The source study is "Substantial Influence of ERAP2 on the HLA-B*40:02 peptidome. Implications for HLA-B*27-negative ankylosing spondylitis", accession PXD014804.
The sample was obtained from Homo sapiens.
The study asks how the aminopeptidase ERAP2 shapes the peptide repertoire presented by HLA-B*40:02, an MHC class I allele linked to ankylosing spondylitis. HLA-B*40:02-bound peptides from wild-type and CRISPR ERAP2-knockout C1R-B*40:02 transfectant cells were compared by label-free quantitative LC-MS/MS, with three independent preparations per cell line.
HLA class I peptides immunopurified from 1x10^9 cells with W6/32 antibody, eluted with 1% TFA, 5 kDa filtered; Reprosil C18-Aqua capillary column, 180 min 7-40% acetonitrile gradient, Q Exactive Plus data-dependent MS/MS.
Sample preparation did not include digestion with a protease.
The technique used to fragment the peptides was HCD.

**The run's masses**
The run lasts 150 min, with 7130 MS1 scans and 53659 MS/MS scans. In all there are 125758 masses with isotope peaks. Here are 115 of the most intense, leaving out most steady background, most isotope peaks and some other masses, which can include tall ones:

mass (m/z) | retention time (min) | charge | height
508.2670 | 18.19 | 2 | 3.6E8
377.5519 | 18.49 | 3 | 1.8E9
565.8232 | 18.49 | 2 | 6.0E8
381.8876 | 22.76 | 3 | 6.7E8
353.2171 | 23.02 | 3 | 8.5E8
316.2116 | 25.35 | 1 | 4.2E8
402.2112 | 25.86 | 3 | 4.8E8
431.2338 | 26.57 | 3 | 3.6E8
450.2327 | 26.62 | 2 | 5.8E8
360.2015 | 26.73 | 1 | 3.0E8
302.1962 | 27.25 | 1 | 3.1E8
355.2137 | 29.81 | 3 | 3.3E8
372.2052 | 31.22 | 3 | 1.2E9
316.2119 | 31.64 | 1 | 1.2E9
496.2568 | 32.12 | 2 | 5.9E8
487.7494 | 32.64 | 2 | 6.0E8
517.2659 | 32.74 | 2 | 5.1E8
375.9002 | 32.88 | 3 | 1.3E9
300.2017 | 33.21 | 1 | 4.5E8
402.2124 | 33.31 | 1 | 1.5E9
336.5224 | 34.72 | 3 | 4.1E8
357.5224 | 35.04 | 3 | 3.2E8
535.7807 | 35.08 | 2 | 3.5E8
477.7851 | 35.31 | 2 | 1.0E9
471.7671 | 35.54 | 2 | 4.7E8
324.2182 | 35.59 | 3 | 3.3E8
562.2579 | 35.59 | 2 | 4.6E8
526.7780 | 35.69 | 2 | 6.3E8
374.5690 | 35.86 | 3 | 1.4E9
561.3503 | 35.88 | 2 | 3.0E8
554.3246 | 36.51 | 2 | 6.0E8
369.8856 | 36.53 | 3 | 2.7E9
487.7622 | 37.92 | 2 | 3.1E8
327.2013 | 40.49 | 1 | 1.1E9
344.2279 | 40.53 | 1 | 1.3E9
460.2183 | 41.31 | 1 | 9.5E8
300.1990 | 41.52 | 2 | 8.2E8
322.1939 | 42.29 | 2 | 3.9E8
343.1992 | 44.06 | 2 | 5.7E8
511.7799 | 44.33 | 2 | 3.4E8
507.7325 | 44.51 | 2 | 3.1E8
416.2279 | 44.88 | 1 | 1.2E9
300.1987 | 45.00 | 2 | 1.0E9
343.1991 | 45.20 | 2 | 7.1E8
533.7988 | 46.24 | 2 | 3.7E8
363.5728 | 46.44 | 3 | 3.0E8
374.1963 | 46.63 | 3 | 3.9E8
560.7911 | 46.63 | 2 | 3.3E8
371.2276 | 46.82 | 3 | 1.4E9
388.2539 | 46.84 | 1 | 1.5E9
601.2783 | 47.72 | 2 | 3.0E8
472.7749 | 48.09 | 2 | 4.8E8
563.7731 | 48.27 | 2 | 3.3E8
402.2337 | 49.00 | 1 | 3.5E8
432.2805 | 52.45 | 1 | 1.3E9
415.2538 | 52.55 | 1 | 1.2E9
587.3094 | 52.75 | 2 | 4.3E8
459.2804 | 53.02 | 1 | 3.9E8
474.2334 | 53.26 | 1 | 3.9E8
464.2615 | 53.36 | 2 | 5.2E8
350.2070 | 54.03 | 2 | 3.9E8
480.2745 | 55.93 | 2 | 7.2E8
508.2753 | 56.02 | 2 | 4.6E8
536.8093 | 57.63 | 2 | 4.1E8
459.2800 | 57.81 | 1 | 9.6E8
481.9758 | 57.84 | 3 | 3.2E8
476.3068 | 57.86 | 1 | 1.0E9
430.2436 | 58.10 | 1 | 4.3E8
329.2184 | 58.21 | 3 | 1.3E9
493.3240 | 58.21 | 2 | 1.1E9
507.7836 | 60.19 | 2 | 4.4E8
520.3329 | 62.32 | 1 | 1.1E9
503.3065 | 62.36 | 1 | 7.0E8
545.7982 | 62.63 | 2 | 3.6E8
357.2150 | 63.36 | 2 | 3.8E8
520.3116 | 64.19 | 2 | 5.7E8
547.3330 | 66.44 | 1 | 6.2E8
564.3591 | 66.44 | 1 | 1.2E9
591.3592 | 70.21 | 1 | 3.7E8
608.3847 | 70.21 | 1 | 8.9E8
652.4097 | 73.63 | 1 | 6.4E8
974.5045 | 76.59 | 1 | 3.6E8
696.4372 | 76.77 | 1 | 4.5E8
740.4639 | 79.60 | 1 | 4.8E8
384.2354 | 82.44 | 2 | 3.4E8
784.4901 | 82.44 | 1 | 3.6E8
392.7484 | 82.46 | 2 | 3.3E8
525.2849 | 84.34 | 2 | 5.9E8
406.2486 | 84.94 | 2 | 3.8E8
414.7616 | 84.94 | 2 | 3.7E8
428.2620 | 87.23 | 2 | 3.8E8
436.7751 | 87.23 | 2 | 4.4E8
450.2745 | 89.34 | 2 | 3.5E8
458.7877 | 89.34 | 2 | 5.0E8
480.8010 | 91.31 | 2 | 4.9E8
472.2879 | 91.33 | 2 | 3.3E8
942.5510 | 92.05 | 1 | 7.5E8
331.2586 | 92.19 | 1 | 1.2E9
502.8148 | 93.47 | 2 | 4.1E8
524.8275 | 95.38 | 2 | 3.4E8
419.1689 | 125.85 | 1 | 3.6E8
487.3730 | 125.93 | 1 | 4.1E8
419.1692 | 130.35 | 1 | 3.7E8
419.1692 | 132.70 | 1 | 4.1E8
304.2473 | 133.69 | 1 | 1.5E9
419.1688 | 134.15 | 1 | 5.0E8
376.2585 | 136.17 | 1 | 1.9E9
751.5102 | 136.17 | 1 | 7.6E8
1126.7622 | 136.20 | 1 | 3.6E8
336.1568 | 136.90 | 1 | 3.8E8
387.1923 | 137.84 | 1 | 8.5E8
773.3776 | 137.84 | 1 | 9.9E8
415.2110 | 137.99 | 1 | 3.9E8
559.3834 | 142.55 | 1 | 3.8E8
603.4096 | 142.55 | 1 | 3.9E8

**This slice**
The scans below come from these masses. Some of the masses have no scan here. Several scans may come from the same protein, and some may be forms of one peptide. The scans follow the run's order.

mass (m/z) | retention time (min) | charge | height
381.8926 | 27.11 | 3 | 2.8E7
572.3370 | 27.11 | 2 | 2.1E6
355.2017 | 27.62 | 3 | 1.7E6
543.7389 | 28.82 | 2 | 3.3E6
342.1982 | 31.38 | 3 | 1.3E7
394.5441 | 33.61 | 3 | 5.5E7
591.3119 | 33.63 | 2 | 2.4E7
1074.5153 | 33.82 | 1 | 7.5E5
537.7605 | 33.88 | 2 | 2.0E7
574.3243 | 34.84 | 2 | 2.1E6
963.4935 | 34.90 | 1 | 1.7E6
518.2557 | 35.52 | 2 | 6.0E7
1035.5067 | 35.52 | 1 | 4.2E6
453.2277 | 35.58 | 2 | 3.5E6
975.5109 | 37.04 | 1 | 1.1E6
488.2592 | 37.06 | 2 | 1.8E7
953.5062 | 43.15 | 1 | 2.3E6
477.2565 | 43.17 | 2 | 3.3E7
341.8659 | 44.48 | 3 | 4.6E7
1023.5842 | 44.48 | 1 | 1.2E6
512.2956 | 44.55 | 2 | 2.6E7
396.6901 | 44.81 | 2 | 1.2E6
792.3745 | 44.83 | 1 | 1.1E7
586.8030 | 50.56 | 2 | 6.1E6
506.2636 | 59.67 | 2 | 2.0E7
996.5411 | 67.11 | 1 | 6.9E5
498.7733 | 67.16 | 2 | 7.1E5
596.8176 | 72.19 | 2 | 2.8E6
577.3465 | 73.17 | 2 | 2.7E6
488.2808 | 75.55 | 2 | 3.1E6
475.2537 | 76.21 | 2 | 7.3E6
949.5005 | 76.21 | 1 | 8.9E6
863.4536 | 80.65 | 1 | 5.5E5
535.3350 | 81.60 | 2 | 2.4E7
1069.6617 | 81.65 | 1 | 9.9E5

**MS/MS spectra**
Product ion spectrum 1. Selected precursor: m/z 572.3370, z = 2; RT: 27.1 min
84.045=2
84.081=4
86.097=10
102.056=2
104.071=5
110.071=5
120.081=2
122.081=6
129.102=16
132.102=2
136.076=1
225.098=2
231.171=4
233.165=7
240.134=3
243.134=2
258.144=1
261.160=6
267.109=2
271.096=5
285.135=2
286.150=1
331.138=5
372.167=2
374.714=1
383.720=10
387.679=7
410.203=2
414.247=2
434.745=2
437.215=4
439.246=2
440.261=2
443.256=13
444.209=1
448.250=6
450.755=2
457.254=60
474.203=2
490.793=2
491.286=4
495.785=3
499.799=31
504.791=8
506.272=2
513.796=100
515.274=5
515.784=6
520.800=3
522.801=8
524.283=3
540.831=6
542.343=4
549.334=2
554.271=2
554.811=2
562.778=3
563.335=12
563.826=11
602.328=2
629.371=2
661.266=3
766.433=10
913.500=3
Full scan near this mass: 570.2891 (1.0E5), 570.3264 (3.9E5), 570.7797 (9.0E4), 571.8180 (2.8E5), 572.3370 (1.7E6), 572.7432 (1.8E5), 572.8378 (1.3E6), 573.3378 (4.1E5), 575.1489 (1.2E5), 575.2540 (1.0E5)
Likeliest peptide: REKKSHFIV (99%)
Source protein: Aurora kinase B (AURKB, Q96GD4)
Annotation:
231.171  y2
602.328  y5
286.150  b2
414.247  b3
542.343  b4
629.371  b5
766.433  b6
383.720  b6 2+
913.500  b7
457.254  b7 2+
513.796  b8 2+
374.714  b6-H2O 2+
448.250  b7-H2O 2+
504.791  b8-H2O 2+
563.335  precursor-H2O 2+
563.826  precursor-NH3 2+
225.098  internal SH
233.165  internal FI-CO
240.134  internal EK-H2O
258.144  internal EK
261.160  internal FI
285.135  internal HF
372.167  internal SHF
84.045  imm E-H2O
84.081  imm K-NH3
86.097  imm L/I
102.056  imm E
110.071  imm H
120.081  imm F

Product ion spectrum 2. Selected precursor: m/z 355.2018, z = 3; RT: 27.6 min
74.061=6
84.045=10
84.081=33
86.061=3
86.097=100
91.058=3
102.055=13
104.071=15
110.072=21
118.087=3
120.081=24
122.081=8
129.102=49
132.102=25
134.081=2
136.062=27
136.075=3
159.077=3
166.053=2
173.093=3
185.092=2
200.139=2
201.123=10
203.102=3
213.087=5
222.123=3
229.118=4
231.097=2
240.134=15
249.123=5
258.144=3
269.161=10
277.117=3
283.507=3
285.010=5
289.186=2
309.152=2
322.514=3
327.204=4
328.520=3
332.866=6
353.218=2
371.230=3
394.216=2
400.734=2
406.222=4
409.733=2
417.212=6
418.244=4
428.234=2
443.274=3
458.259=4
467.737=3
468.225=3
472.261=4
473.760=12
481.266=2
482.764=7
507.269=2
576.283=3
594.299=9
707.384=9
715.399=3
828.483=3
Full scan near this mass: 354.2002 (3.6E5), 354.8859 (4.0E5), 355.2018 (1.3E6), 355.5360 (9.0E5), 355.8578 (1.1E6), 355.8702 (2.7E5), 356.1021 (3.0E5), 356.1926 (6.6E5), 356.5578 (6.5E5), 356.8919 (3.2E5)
Likeliest peptide: VEKLSTHHL (99%)
Source protein: TBC1 domain family member 20 (TBC1D20, Q96BZ9)
Annotation:
132.102  y1
269.161  y2
406.222  y3
507.269  y4
594.299  y5
707.384  y6
418.244  y7 2+
482.764  y8 2+
229.118  b2
576.283  y5-H2O
409.733  y7-NH3 2+
473.760  y8-H2O 2+
201.123  a2
240.134  internal EK-H2O
258.144  internal EK
353.218  internal EKL-H2O
371.230  internal EKL
458.259  internal EKLS
74.061  imm T
84.045  imm E-H2O
84.081  imm K-NH3
86.097  imm L/I
102.055  imm E
110.072  imm H

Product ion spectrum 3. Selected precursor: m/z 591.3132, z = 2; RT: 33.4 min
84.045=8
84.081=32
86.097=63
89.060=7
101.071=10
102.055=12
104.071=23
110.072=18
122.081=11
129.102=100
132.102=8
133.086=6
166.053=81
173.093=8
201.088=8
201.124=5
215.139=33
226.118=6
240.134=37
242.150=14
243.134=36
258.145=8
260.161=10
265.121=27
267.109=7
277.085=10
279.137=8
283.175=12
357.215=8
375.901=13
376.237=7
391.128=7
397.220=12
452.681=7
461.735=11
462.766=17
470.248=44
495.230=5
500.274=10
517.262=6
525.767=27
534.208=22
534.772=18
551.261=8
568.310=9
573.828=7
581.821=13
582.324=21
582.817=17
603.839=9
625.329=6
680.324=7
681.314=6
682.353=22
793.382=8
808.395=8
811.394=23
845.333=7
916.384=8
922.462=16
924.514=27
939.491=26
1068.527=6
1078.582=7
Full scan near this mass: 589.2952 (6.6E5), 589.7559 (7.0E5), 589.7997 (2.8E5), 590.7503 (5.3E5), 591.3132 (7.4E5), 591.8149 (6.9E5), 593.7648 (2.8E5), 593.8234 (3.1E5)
Likeliest peptide: IEKEGVEHQL (99%)
Source protein: Aurora kinase B (AURKB, Q96GD4)
Annotation:
132.102  y1
260.161  y2
397.220  y3
625.329  y5
682.353  y6
811.394  y7
939.491  y8
470.248  y8 2+
1068.527  y9
534.772  y9 2+
243.134  b2
500.274  b4
922.462  b8
461.735  b8 2+
525.767  b9 2+
242.150  y2-H2O
793.382  y7-H2O
215.139  a2
84.045  imm E-H2O
84.081  imm K-NH3
86.097  imm L/I
101.071  imm Q
102.055  imm E
110.072  imm H

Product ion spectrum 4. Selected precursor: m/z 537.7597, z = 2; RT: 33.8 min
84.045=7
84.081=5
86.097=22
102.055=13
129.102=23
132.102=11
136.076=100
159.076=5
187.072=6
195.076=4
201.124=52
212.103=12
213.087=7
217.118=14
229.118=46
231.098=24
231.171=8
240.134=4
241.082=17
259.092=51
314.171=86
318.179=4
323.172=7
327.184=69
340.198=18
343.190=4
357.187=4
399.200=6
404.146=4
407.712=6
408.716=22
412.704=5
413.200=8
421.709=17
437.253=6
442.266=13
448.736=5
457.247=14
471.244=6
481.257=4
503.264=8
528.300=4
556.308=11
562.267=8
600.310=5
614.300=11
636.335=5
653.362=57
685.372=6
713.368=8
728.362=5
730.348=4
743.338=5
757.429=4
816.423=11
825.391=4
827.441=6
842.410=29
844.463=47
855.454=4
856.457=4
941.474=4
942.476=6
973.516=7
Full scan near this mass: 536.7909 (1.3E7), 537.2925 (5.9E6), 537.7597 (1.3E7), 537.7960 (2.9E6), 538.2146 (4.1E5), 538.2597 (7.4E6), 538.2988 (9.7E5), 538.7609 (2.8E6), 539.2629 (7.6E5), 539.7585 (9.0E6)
Likeliest peptide: EEYPNKPPT (99%)
Source protein: Ubiquitin-conjugating enzyme E2 A (UBE2A, P49459) (or a close relative)
Annotation:
217.118  y2
314.171  y3
442.266  y4
556.308  y5
653.362  y6
327.184  y6 2+
816.423  y7
408.716  y7 2+
259.092  b2
636.335  y6-NH3
318.179  y6-H2O 2+
241.082  b2-H2O
404.146  b3-H2O
743.338  b6-H2O
102.055  a1
231.098  a2
212.103  internal PN
340.198  internal PNK
437.253  internal PNKP
503.264  internal YPNK
84.045  imm E-H2O
84.081  imm K-NH3
136.076  imm Y
Another precursor seems to contribute: VESQRQNVL/2 at m/z 536.79, with y1 132.102, b2 229.118, y2 231.171, b5 600.310, y6 757.429, b7 842.410, y7 844.463, b8 941.474

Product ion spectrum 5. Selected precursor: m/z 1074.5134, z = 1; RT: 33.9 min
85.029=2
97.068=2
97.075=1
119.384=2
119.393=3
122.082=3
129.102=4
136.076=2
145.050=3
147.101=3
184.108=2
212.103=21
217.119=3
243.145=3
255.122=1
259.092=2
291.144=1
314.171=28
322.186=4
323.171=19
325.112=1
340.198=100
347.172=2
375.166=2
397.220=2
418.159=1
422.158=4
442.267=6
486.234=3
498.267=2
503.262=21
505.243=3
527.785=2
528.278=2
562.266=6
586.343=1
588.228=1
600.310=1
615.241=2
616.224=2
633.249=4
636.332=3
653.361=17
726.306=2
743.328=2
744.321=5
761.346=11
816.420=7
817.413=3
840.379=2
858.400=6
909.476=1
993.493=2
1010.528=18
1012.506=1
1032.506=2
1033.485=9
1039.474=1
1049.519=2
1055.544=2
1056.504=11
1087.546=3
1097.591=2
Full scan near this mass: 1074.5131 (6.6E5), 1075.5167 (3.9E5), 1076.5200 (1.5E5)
Same neutral mass as scan 4, in a different charge state and at about the same time. Recurring here: scan 4's b2, y2, y3, y4, y6 and y7.
Likeliest peptide: EEYPNKPPT (99%)
Source protein: Ubiquitin-conjugating enzyme E2 A (UBE2A, P49459) (or a close relative)
Annotation:
217.119  y2
314.171  y3
442.267  y4
653.361  y6
816.420  y7
259.092  b2
422.158  b3
633.249  b5
761.346  b6
858.400  b7
636.332  y6-NH3
615.241  b5-H2O
616.224  b5-NH3
744.321  b6-NH3
1056.504  precursor-H2O
340.198  internal PNK
375.166  internal YPN
503.262  internal YPNK
136.076  imm Y

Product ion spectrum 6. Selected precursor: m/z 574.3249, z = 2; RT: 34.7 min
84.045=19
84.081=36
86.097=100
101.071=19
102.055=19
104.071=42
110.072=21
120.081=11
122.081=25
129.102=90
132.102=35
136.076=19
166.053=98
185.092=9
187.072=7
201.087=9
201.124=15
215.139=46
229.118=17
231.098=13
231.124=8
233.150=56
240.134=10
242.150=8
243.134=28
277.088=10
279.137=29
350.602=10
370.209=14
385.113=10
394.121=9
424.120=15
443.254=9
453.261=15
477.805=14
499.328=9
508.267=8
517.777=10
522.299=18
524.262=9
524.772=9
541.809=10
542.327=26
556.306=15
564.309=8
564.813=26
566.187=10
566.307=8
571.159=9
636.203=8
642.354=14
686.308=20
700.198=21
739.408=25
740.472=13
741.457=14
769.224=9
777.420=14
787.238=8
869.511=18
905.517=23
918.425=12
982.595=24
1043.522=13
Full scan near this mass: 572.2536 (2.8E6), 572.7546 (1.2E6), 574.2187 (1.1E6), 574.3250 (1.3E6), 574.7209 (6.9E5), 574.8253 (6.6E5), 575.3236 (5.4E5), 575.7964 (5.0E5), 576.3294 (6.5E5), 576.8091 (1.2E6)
Likeliest peptide: LEKKLEQIM[Oxidation] (99%)
Source protein: Ski-like protein (SKIL, P12757)
Annotation:
166.053  y1
279.137  y2
777.420  y6
905.517  y7
453.261  y7 2+
517.777  y8 2+
243.134  b2
499.328  b4
741.457  b6
869.511  b7
982.595  b8
215.139  a2
542.327  precursor-CH4SO 2+
84.045  imm E-H2O
84.081  imm K-NH3
86.097  imm L/I
101.071  imm Q
102.055  imm E

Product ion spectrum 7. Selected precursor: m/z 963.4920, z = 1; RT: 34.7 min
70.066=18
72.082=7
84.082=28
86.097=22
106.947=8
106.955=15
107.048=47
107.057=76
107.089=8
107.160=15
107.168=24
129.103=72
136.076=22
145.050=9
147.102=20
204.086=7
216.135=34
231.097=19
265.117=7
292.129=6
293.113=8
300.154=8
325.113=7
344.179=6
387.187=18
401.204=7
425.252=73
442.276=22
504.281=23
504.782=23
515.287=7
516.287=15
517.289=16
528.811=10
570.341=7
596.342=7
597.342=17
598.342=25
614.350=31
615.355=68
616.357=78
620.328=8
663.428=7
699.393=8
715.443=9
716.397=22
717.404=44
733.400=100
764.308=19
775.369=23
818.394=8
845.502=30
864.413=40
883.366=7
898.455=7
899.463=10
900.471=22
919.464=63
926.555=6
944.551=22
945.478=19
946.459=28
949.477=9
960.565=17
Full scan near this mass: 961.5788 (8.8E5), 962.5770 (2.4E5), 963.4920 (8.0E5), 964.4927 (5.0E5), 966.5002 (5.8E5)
Likeliest peptide: TEYQPRAV (98%)
Source protein: Polycomb group protein ASXL1 (ASXL1, Q8IXJ9)
Annotation:
442.276  y4
570.341  y5
733.400  y6
231.097  b2
775.369  b6
425.252  y4-NH3
945.478  precursor-H2O
946.459  precursor-NH3
70.066  imm P
72.082  imm V
136.076  imm Y

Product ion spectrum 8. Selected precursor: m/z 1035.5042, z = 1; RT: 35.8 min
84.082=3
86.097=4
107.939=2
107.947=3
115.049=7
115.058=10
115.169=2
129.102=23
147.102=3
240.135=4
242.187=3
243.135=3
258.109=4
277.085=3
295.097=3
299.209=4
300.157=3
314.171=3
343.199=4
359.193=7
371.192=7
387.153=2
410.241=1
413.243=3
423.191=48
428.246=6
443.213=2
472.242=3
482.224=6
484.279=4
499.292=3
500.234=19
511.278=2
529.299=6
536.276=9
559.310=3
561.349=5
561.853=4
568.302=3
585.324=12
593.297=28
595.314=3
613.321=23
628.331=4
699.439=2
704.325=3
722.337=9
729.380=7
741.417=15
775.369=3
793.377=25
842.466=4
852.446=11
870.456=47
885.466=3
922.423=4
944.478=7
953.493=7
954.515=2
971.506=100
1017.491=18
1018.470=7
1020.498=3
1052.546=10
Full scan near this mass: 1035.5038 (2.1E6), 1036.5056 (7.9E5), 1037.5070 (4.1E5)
Likeliest peptide: IEAEGLKEM[Oxidation] (99%)
Source protein: Polycomb group protein ASXL1 (ASXL1, Q8IXJ9)
Annotation:
295.097  y2
423.191  y3
536.276  y4
593.297  y5
722.337  y6
793.377  y7
922.423  y8
243.135  b2
314.171  b3
443.213  b4
500.234  b5
613.321  b6
741.417  b7
870.456  b8
277.085  y2-H2O
359.193  y3-CH4SO
529.299  y5-CH4SO
704.325  y6-H2O
729.380  y7-CH4SO
775.369  y7-H2O
482.224  b5-H2O
595.314  b6-H2O
852.446  b8-H2O
472.242  a5
585.324  a6
842.466  a8
971.506  precursor-CH4SO
1017.491  precursor-H2O
1018.470  precursor-NH3
242.187  internal LK
258.109  internal AEG
299.209  internal GLK
300.157  internal EGL
371.192  internal AEGL
387.153  internal EAEG
84.082  imm K-NH3
86.097  imm L/I

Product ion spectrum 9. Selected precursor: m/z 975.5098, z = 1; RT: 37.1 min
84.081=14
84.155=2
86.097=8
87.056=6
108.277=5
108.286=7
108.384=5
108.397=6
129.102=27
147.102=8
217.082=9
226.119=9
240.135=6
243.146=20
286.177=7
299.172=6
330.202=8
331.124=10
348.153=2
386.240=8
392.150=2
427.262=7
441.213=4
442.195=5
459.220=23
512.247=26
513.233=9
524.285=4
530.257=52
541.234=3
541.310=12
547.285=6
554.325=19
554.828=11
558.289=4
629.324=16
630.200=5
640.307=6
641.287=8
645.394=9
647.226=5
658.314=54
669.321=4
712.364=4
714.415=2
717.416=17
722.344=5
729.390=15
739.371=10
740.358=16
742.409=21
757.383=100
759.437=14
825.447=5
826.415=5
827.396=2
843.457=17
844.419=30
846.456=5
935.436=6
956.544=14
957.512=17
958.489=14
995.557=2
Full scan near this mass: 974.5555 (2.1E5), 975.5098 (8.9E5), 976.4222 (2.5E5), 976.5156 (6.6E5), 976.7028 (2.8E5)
Likeliest peptide: SENKAQVSL (99%)
Source protein: Utrophin (UTRN, P46939)
Annotation:
645.394  y6
759.437  y7
217.082  b2
331.124  b3
459.220  b4
530.257  b5
658.314  b6
757.383  b7
844.419  b8
742.409  y7-NH3
441.213  b4-H2O
442.195  b4-NH3
512.247  b5-H2O
513.233  b5-NH3
640.307  b6-H2O
641.287  b6-NH3
739.371  b7-H2O
740.358  b7-NH3
827.396  b8-NH3
729.390  a7
958.489  precursor-NH3
243.146  internal NK
299.172  internal AQV
84.081  imm K-NH3
86.097  imm L/I
87.056  imm N

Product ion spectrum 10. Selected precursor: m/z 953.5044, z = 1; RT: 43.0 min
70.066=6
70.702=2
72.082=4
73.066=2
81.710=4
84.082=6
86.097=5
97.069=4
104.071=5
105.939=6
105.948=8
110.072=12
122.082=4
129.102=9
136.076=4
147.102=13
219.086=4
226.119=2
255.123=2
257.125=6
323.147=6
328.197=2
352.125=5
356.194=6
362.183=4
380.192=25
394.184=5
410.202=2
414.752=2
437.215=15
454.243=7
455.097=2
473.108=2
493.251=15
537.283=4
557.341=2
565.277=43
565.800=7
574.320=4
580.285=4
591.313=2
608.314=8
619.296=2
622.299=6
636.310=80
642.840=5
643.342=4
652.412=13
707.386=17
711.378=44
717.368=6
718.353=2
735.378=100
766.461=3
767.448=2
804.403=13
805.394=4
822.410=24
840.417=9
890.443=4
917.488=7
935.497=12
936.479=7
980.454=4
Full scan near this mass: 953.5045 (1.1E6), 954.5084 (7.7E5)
Likeliest peptide: IEHGQAVSL (99%)
Source protein: Erbin (ERBIN, Q96RT1)
Annotation:
574.320  y6
711.378  y7
840.417  y8
380.192  b3
437.215  b4
565.277  b5
636.310  b6
735.378  b7
822.410  b8
717.368  b7-H2O
718.353  b7-NH3
804.403  b8-H2O
608.314  a6
707.386  a7
935.497  precursor-H2O
936.479  precursor-NH3
257.125  internal GQA
323.147  internal HGQ
356.194  internal GQAV
394.184  internal HGQA
72.082  imm V
86.097  imm L/I
110.072  imm H

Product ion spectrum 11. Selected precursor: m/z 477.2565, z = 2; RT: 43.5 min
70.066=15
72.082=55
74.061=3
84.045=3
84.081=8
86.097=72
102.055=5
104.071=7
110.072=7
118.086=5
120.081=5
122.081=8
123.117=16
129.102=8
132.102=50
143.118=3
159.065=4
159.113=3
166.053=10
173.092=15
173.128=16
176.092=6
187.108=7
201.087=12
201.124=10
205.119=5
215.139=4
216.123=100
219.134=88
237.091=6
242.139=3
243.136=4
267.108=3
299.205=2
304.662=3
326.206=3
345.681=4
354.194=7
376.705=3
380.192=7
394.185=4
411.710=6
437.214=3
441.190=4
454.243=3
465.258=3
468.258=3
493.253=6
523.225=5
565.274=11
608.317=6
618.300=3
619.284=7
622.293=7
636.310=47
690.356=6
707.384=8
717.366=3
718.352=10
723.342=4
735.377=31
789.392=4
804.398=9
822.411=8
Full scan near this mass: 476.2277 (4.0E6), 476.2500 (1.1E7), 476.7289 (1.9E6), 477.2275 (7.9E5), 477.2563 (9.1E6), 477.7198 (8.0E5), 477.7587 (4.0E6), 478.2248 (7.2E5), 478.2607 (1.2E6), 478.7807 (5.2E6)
The same neutral mass as scan 10, in a different charge state. Recurring here: that scan's b3, b4, b5, b6, b7 and b8.
Likeliest peptide: IEHGQAVSL (99%)
Source protein: Erbin (ERBIN, Q96RT1)
Annotation:
132.102  y1
219.134  y2
243.136  b2
380.192  b3
437.214  b4
565.274  b5
636.310  b6
735.377  b7
822.411  b8
411.710  b8 2+
201.124  y2-H2O
618.300  b6-H2O
619.284  b6-NH3
717.366  b7-H2O
718.352  b7-NH3
804.398  b8-H2O
215.139  a2
608.317  a6
707.384  a7
159.113  internal VS-CO
187.108  internal VS
267.108  internal EH
394.185  internal HGQA
72.082  imm V
84.045  imm E-H2O
86.097  imm L/I
102.055  imm E
110.072  imm H

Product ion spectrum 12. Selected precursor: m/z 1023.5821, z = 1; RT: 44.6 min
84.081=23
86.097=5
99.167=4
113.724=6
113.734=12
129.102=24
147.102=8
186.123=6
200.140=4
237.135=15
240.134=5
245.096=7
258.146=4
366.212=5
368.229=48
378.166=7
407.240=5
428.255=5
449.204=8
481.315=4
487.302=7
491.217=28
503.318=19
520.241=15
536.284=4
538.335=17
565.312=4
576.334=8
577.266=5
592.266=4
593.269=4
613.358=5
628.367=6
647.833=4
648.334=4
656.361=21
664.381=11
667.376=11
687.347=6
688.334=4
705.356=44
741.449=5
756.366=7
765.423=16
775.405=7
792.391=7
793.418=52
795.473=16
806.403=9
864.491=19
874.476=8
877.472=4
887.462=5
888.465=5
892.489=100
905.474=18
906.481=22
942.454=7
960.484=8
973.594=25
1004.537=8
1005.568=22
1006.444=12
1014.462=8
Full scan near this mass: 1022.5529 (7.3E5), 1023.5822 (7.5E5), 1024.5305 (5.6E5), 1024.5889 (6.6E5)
Likeliest peptide: VEKEGIHVL (99%)
Source protein: Protein tyrosine phosphatase type IVA 1 (PTP4A1, Q93096) (or a close relative)
Annotation:
368.229  y3
481.315  y4
538.335  y5
667.376  y6
795.473  y7
656.361  b6
793.418  b7
892.489  b8
775.405  b7-H2O
874.476  b8-H2O
628.367  a6
765.423  a7
864.491  a8
1005.568  precursor-H2O
407.240  internal GIHV
84.081  imm K-NH3
86.097  imm L/I
Another precursor seems to contribute: KEFDGKSLV/1 at m/z 1022.56, with b2 258.146, y5 503.318, b4 520.241, b5 577.266, b6 705.356, b7 792.391, b8 905.474

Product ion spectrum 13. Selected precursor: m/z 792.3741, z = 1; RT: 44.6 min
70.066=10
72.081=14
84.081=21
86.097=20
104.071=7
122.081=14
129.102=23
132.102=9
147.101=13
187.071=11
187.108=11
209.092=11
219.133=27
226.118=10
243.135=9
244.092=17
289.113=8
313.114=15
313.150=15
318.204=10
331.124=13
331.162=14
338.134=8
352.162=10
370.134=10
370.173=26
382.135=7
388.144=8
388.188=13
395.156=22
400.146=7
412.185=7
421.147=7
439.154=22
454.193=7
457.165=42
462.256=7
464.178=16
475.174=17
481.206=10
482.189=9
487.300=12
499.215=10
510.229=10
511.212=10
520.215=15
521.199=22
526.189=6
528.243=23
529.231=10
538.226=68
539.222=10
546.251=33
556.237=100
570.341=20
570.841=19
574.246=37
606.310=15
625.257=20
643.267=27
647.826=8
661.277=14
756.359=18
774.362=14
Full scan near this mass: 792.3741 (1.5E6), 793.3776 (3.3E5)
Likeliest peptide: GEGSGSVSL (99%)
Source protein: Tumor necrosis factor ligand superfamily member 9 (TNFSF9, P41273)
Annotation:
132.102  y1
219.133  y2
318.204  y3
462.256  y5
606.310  y7
187.071  b2
244.092  b3
331.124  b4
388.144  b5
475.174  b6
574.246  b7
661.277  b8
313.114  b4-H2O
370.134  b5-H2O
457.165  b6-H2O
556.237  b7-H2O
643.267  b8-H2O
546.251  a7
774.362  precursor-H2O
289.113  internal GSGS
331.162  internal SGSV
72.081  imm V
86.097  imm L/I

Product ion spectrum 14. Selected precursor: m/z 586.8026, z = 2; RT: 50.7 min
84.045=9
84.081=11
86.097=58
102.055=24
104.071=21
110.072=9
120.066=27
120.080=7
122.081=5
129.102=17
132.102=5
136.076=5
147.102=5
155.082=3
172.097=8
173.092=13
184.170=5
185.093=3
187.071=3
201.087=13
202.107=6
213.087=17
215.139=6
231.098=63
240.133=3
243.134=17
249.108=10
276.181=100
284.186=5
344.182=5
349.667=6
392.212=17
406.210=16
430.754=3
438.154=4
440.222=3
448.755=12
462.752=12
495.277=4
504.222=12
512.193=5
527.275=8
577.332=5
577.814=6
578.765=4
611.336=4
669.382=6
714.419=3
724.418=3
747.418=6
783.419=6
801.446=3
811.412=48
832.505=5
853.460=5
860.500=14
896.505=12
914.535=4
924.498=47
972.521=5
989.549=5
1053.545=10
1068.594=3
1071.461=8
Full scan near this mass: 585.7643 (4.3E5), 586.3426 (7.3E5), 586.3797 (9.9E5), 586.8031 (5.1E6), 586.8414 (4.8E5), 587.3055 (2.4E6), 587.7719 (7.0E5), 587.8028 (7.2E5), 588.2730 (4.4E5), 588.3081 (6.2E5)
Likeliest peptide: AEM[Oxidation]RPPLIET (99%)
Source protein: Erbin (ERBIN, Q96RT1)
Annotation:
120.066  y1
249.108  y2
669.382  y6
972.521  y8
201.087  b2
504.222  b4
349.667  b6 2+
811.412  b7
406.210  b7 2+
924.498  b8
462.752  b8 2+
1053.545  b9
527.275  b9 2+
102.055  y1-H2O
231.098  y2-H2O
344.182  y3-H2O
440.222  b4-CH4SO
747.418  b7-CH4SO
860.500  b8-CH4SO
173.092  a2
783.419  a7
896.505  a8
215.139  internal IE-CO
243.134  internal IE
84.045  imm E-H2O
86.097  imm L/I

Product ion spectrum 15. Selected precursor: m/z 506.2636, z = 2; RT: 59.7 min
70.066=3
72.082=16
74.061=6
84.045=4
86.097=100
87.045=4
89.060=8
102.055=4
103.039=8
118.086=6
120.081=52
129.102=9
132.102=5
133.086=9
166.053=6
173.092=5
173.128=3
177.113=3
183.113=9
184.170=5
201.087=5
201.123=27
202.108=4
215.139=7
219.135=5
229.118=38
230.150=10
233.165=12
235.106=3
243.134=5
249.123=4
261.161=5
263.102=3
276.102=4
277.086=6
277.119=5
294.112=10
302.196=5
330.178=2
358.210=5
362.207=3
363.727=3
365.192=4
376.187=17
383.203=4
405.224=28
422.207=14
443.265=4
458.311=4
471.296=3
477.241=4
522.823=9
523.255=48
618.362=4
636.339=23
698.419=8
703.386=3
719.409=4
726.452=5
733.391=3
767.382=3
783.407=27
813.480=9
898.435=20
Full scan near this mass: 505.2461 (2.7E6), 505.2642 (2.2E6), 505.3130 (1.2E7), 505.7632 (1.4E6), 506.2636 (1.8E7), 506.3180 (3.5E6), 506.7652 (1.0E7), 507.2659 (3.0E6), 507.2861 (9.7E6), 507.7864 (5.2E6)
Likeliest peptide: IDFLTKQM[Oxidation] (99%)
Source protein: Prefoldin subunit 5 (PFDN5, Q99471)
Annotation:
166.053  y1
294.112  y2
422.207  y3
523.255  y4
636.339  y5
783.407  y6
898.435  y7
229.118  b2
376.187  b3
102.055  y1-CH4SO
276.102  y2-H2O
277.086  y2-NH3
358.210  y3-CH4SO
719.409  y6-CH4SO
383.203  y6-H2O 2+
201.123  a2
215.139  internal LT
230.150  internal TK
233.165  internal FL-CO
235.106  internal DF-CO
261.161  internal FL
263.102  internal DF
362.207  internal FLT
471.296  internal LTKQ
74.061  imm T
84.045  imm Q-NH3
86.097  imm L/I
120.081  imm F

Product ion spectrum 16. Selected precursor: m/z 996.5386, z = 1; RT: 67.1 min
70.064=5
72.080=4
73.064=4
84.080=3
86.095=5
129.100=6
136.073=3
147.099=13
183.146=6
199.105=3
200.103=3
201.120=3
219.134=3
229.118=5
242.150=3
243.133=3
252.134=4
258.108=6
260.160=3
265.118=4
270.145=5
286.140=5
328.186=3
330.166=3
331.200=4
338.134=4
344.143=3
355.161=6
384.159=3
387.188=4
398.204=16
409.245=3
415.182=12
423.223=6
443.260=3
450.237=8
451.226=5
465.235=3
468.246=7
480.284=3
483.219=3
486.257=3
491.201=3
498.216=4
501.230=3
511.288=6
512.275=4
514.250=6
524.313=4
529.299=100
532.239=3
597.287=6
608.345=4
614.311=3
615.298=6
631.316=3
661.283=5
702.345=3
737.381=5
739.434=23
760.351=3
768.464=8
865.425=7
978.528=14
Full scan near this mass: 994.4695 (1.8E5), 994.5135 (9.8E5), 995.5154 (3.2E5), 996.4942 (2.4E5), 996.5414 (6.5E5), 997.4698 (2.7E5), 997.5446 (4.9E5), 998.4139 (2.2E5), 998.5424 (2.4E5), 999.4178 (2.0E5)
Likeliest peptide: QEPIPTAQL (99%)
Source protein: Proteasome subunit alpha type-2 (PSMA2, P25787)
Annotation:
260.160  y2
331.200  y3
529.299  y5
739.434  y7
258.108  b2
355.161  b3
468.246  b4
737.381  b7
242.150  y2-H2O
511.288  y5-H2O
512.275  y5-NH3
450.237  b4-H2O
978.528  precursor-H2O
200.103  internal AQ
252.134  internal PTA-H2O
270.145  internal PTA
398.204  internal PTAQ
409.245  internal PIPT
480.284  internal PIPTA
70.064  imm P
86.095  imm L/I

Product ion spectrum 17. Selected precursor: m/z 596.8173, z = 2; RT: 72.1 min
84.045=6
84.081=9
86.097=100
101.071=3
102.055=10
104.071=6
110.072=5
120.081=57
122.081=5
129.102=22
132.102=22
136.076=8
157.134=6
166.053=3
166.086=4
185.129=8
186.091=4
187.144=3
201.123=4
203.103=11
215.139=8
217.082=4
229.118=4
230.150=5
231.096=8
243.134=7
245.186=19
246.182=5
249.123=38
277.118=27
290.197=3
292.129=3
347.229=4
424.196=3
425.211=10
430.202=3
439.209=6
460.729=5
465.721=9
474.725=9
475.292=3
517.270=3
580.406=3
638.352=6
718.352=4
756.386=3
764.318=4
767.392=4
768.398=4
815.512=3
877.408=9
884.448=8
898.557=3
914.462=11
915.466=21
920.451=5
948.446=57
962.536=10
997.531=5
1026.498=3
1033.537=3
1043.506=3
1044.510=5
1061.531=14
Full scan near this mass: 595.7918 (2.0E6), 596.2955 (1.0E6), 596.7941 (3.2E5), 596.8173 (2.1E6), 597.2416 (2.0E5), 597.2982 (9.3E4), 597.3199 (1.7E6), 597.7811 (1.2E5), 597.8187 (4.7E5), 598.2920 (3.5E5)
Likeliest peptide: TEM[Oxidation]ERTLALL (99%)
Source protein: Glucose-induced degradation protein 8 homolog (GID8, Q9NWU2)
Annotation:
132.102  y1
245.186  y2
962.536  y8
231.096  b2
764.318  b6
877.408  b7
439.209  b7 2+
948.446  b8
474.725  b8 2+
1061.531  b9
430.202  b7-H2O 2+
884.448  b8-CH4SO
465.721  b8-H2O 2+
997.531  b9-CH4SO
1044.510  b9-NH3
203.103  a2
920.451  a8
1033.537  a9
157.134  internal LA-CO
185.129  internal LA
187.144  internal TL-CO
215.139  internal TL
84.045  imm E-H2O
86.097  imm L/I
102.055  imm E
Another precursor seems to contribute: FEFEYQTKV/2 at m/z 595.79, with y2 246.182, b2 277.118, y3 347.229, y4 475.292, y5 638.352, y6 767.392, y7 914.462, y8 1043.506

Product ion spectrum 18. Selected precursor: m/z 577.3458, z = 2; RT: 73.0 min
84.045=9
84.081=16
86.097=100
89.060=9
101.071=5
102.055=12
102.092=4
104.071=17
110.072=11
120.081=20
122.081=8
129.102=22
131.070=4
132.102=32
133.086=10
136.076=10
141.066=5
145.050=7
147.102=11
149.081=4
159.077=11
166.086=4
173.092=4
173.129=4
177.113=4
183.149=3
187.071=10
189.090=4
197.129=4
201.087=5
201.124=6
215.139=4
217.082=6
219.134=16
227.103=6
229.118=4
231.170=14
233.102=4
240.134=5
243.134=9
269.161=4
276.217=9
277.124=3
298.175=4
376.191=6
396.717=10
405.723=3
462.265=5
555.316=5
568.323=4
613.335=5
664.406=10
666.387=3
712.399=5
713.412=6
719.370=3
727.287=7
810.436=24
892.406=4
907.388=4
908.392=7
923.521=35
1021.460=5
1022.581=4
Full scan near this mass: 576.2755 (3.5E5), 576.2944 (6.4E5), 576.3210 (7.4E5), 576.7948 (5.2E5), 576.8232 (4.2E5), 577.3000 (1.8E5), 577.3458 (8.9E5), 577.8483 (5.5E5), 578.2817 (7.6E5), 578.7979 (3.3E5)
Likeliest peptide: KEPVTPSALVL (90%)
Source protein: Aurora kinase B (AURKB, Q96GD4)
Annotation:
132.102  y1
231.170  y2
555.316  b5
810.436  b8
405.723  b8 2+
923.521  b9
462.265  b9 2+
1022.581  b10
240.134  b2-H2O
396.717  b8-H2O 2+
298.175  internal PVT
84.045  imm E-H2O
84.081  imm K-NH3
86.097  imm L/I
102.055  imm E

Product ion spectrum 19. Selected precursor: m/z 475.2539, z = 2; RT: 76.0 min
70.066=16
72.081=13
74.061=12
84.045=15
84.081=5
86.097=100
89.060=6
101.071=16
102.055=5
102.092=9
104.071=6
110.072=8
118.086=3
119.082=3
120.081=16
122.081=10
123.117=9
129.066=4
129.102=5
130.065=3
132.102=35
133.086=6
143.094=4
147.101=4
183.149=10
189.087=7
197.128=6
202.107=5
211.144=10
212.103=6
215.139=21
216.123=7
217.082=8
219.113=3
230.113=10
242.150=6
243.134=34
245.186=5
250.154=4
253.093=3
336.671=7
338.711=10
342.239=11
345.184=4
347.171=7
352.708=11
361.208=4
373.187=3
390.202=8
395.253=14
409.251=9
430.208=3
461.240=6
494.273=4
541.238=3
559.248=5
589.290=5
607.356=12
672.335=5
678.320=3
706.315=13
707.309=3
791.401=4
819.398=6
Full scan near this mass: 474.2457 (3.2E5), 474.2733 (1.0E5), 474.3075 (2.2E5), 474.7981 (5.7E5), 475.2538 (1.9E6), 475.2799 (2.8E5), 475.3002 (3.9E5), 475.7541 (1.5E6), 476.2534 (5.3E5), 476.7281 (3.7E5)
Likeliest peptide: LEFAQTQL (95%)
Source protein: Glucose-induced degradation protein 8 homolog (GID8, Q9NWU2)
Annotation:
132.102  y1
361.208  y3
243.134  b2
390.202  b3
461.240  b4
242.150  y2-H2O
672.335  b6-H2O
215.139  a2
347.171  internal FAQ
74.061  imm T
84.045  imm E-H2O
86.097  imm L/I
101.071  imm Q
102.055  imm E
120.081  imm F

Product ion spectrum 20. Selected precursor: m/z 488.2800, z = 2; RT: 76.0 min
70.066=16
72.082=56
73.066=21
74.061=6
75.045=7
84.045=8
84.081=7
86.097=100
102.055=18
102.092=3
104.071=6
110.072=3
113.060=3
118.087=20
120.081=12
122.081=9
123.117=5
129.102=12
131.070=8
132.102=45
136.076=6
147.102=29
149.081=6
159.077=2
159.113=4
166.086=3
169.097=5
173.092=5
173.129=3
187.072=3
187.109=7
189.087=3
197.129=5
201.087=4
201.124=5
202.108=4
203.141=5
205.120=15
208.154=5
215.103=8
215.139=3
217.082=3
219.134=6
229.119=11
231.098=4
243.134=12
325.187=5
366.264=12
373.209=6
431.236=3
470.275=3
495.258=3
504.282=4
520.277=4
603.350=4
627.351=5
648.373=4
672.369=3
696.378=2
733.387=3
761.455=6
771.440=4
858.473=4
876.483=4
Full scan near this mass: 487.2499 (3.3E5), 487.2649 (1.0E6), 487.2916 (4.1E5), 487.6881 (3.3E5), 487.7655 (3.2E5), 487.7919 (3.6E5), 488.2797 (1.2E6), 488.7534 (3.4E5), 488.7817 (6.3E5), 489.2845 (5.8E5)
Likeliest peptide: VDLKFPASV (99%)
Source protein: Aurora kinase B (AURKB, Q96GD4)
Annotation:
118.087  y1
205.120  y2
373.209  y4
520.277  y5
648.373  y6
761.455  y7
876.483  y8
215.103  b2
603.350  b5
771.440  b7
858.473  b8
187.109  a2
159.077  internal AS
169.097  internal PA
201.124  internal DL-CO
229.119  internal DL
504.282  internal DLKF
70.066  imm P
72.082  imm V
84.081  imm K-NH3
86.097  imm L/I
120.081  imm F

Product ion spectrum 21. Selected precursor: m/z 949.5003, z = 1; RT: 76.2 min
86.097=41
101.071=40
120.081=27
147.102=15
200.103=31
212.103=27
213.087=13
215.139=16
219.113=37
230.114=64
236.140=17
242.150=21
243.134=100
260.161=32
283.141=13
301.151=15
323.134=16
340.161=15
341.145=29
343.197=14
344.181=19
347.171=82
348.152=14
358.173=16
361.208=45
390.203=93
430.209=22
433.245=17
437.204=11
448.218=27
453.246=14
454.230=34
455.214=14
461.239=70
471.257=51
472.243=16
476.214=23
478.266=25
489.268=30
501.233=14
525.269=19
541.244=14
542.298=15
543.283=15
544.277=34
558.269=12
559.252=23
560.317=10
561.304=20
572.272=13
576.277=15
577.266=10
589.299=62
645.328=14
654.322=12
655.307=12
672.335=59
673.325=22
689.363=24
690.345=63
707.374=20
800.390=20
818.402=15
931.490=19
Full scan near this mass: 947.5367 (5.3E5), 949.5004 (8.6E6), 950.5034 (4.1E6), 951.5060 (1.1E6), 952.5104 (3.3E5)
Same neutral mass as scan 19, in a different charge state and at about the same time. Shared peaks include that scan's b2, b3, b4 and y3.
Likeliest peptide: LEFAQTQL (99%)
Source protein: Glucose-induced degradation protein 8 homolog (GID8, Q9NWU2)
Annotation:
260.161  y2
361.208  y3
489.268  y4
707.374  y6
243.134  b2
390.203  b3
461.239  b4
589.299  b5
690.345  b6
818.402  b7
242.150  y2-H2O
343.197  y3-H2O
471.257  y4-H2O
472.243  y4-NH3
542.298  y5-H2O
543.283  y5-NH3
689.363  y6-H2O
572.272  b5-NH3
672.335  b6-H2O
673.325  b6-NH3
800.390  b7-H2O
215.139  a2
433.245  a4
561.304  a5
931.490  precursor-H2O
200.103  internal AQ
212.103  internal QT-H2O
219.113  internal FA
230.114  internal QT
283.141  internal AQT-H2O
301.151  internal AQT
340.161  internal QTQ-H2O
347.171  internal FAQ
358.173  internal QTQ
448.218  internal FAQT
476.214  internal EFAQ
86.097  imm L/I
101.071  imm Q
120.081  imm F

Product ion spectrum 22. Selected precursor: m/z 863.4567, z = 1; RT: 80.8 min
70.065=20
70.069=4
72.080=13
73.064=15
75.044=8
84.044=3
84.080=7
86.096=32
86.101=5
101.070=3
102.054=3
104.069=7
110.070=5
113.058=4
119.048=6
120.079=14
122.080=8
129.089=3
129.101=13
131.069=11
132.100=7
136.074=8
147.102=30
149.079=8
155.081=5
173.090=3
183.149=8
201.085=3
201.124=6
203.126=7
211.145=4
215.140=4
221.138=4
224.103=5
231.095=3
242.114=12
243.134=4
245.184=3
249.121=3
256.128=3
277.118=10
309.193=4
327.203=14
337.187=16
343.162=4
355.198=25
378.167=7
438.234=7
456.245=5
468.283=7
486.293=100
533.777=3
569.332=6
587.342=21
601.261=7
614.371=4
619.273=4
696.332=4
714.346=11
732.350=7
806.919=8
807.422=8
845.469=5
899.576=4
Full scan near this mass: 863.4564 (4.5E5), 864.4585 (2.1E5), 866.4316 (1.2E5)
Likeliest peptide: FETPGSIL (90%)
Source protein: Polycomb group protein ASXL1 (ASXL1, Q8IXJ9)
Annotation:
132.100  y1
245.184  y2
486.293  y5
587.342  y6
277.118  b2
378.167  b3
619.273  b6
732.350  b7
468.283  y5-H2O
569.332  y6-H2O
601.261  b6-H2O
714.346  b7-H2O
249.121  a2
155.081  internal PG
201.124  internal SI
224.103  internal PGS-H2O
231.095  internal ET
242.114  internal PGS
256.128  internal TPG
343.162  internal TPGS
355.198  internal PGSI
70.065  imm P
84.044  imm E-H2O
86.096  imm L/I
102.054  imm E
120.079  imm F

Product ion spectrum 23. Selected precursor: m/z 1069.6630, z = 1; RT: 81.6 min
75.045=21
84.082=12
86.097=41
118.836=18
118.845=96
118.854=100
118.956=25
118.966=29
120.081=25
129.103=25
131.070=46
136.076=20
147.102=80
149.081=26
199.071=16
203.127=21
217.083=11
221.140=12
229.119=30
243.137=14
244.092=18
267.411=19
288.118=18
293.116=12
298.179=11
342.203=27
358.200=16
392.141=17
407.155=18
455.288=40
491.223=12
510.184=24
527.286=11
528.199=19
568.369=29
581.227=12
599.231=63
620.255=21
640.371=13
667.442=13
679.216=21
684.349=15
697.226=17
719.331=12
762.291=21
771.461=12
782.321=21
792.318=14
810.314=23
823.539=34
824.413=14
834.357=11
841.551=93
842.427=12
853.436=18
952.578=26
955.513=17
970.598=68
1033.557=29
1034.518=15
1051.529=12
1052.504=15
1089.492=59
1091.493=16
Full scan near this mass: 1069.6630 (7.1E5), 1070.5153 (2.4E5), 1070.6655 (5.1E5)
Likeliest peptide: VELIIVREV (99%)
Source protein: Erbin (ERBIN, Q96RT1)
Annotation:
841.551  y7
970.598  y8
229.119  b2
342.203  b3
455.288  b4
568.369  b5
667.442  b6
823.539  b7
952.578  b8
86.097  imm L/I

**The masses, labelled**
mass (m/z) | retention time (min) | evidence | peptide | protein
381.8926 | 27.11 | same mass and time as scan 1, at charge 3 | REKKSHFIV | AURKB
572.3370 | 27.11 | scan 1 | REKKSHFIV | AURKB
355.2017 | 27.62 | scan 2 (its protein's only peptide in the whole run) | VEKLSTHHL | TBC1D20 (rests on one peptide)
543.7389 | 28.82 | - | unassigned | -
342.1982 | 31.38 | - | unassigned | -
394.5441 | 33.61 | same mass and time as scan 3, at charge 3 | IEKEGVEHQL | AURKB
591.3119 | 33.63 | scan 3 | IEKEGVEHQL | AURKB
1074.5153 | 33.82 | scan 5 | EEYPNKPPT | UBE2A (or a close relative)
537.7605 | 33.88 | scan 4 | EEYPNKPPT | UBE2A (or a close relative)
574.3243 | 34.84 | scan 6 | LEKKLEQIM[Oxidation] | SKIL
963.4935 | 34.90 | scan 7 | TEYQPRAV | ASXL1
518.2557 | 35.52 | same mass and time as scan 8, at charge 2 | IEAEGLKEM[Oxidation] | ASXL1
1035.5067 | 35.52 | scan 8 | IEAEGLKEM[Oxidation] | ASXL1
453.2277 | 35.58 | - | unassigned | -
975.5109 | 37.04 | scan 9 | SENKAQVSL | UTRN
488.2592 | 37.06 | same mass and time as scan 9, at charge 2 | SENKAQVSL | UTRN
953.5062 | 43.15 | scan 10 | IEHGQAVSL | ERBIN
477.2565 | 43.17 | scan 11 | IEHGQAVSL | ERBIN
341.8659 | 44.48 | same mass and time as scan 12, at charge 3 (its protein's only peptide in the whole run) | VEKEGIHVL | PTP4A1 (or a close relative) (rests on one peptide)
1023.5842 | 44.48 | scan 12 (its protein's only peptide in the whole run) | VEKEGIHVL | PTP4A1 (or a close relative) (rests on one peptide)
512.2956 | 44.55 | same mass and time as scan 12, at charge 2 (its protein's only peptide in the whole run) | VEKEGIHVL | PTP4A1 (or a close relative) (rests on one peptide)
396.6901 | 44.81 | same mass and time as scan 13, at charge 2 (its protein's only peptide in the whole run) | GEGSGSVSL | TNFSF9 (rests on one peptide)
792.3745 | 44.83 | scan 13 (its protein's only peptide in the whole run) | GEGSGSVSL | TNFSF9 (rests on one peptide)
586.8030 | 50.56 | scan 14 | AEM[Oxidation]RPPLIET | ERBIN
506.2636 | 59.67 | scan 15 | IDFLTKQM[Oxidation] | PFDN5
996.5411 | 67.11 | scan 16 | QEPIPTAQL | PSMA2
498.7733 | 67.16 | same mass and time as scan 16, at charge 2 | QEPIPTAQL | PSMA2
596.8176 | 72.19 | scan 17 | TEM[Oxidation]ERTLALL | GID8
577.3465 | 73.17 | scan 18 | KEPVTPSALVL | AURKB
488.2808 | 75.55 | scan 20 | VDLKFPASV | AURKB
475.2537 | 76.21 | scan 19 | LEFAQTQL | GID8
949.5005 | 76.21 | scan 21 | LEFAQTQL | GID8
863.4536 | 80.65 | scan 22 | FETPGSIL | ASXL1
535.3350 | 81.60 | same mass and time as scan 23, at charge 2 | VELIIVREV | ERBIN
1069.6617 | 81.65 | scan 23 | VELIIVREV | ERBIN

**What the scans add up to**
- Scans 1, 3, 18 and 20: 4 peptides of Aurora kinase B (AURKB, Q96GD4). These scans cover residues 31-41, 95-103, 113-122 and 288-296 of its 344 residues.
- Scans 7, 8 and 22: 3 peptides of Polycomb group protein ASXL1 (ASXL1, Q8IXJ9). These scans cover residues 38-46, 252-259 and 1085-1092 of its 1541 residues.
- Scans 10, 11, 14 and 23: 3 peptides of Erbin (ERBIN, Q96RT1). These scans cover residues 610-619, 1386-1394 and 1402-1410 of its 1412 residues.
- Scans 17, 19 and 21: 2 peptides of Glucose-induced degradation protein 8 homolog (GID8, Q9NWU2). These scans cover residues 122-129 and 141-150 of its 228 residues.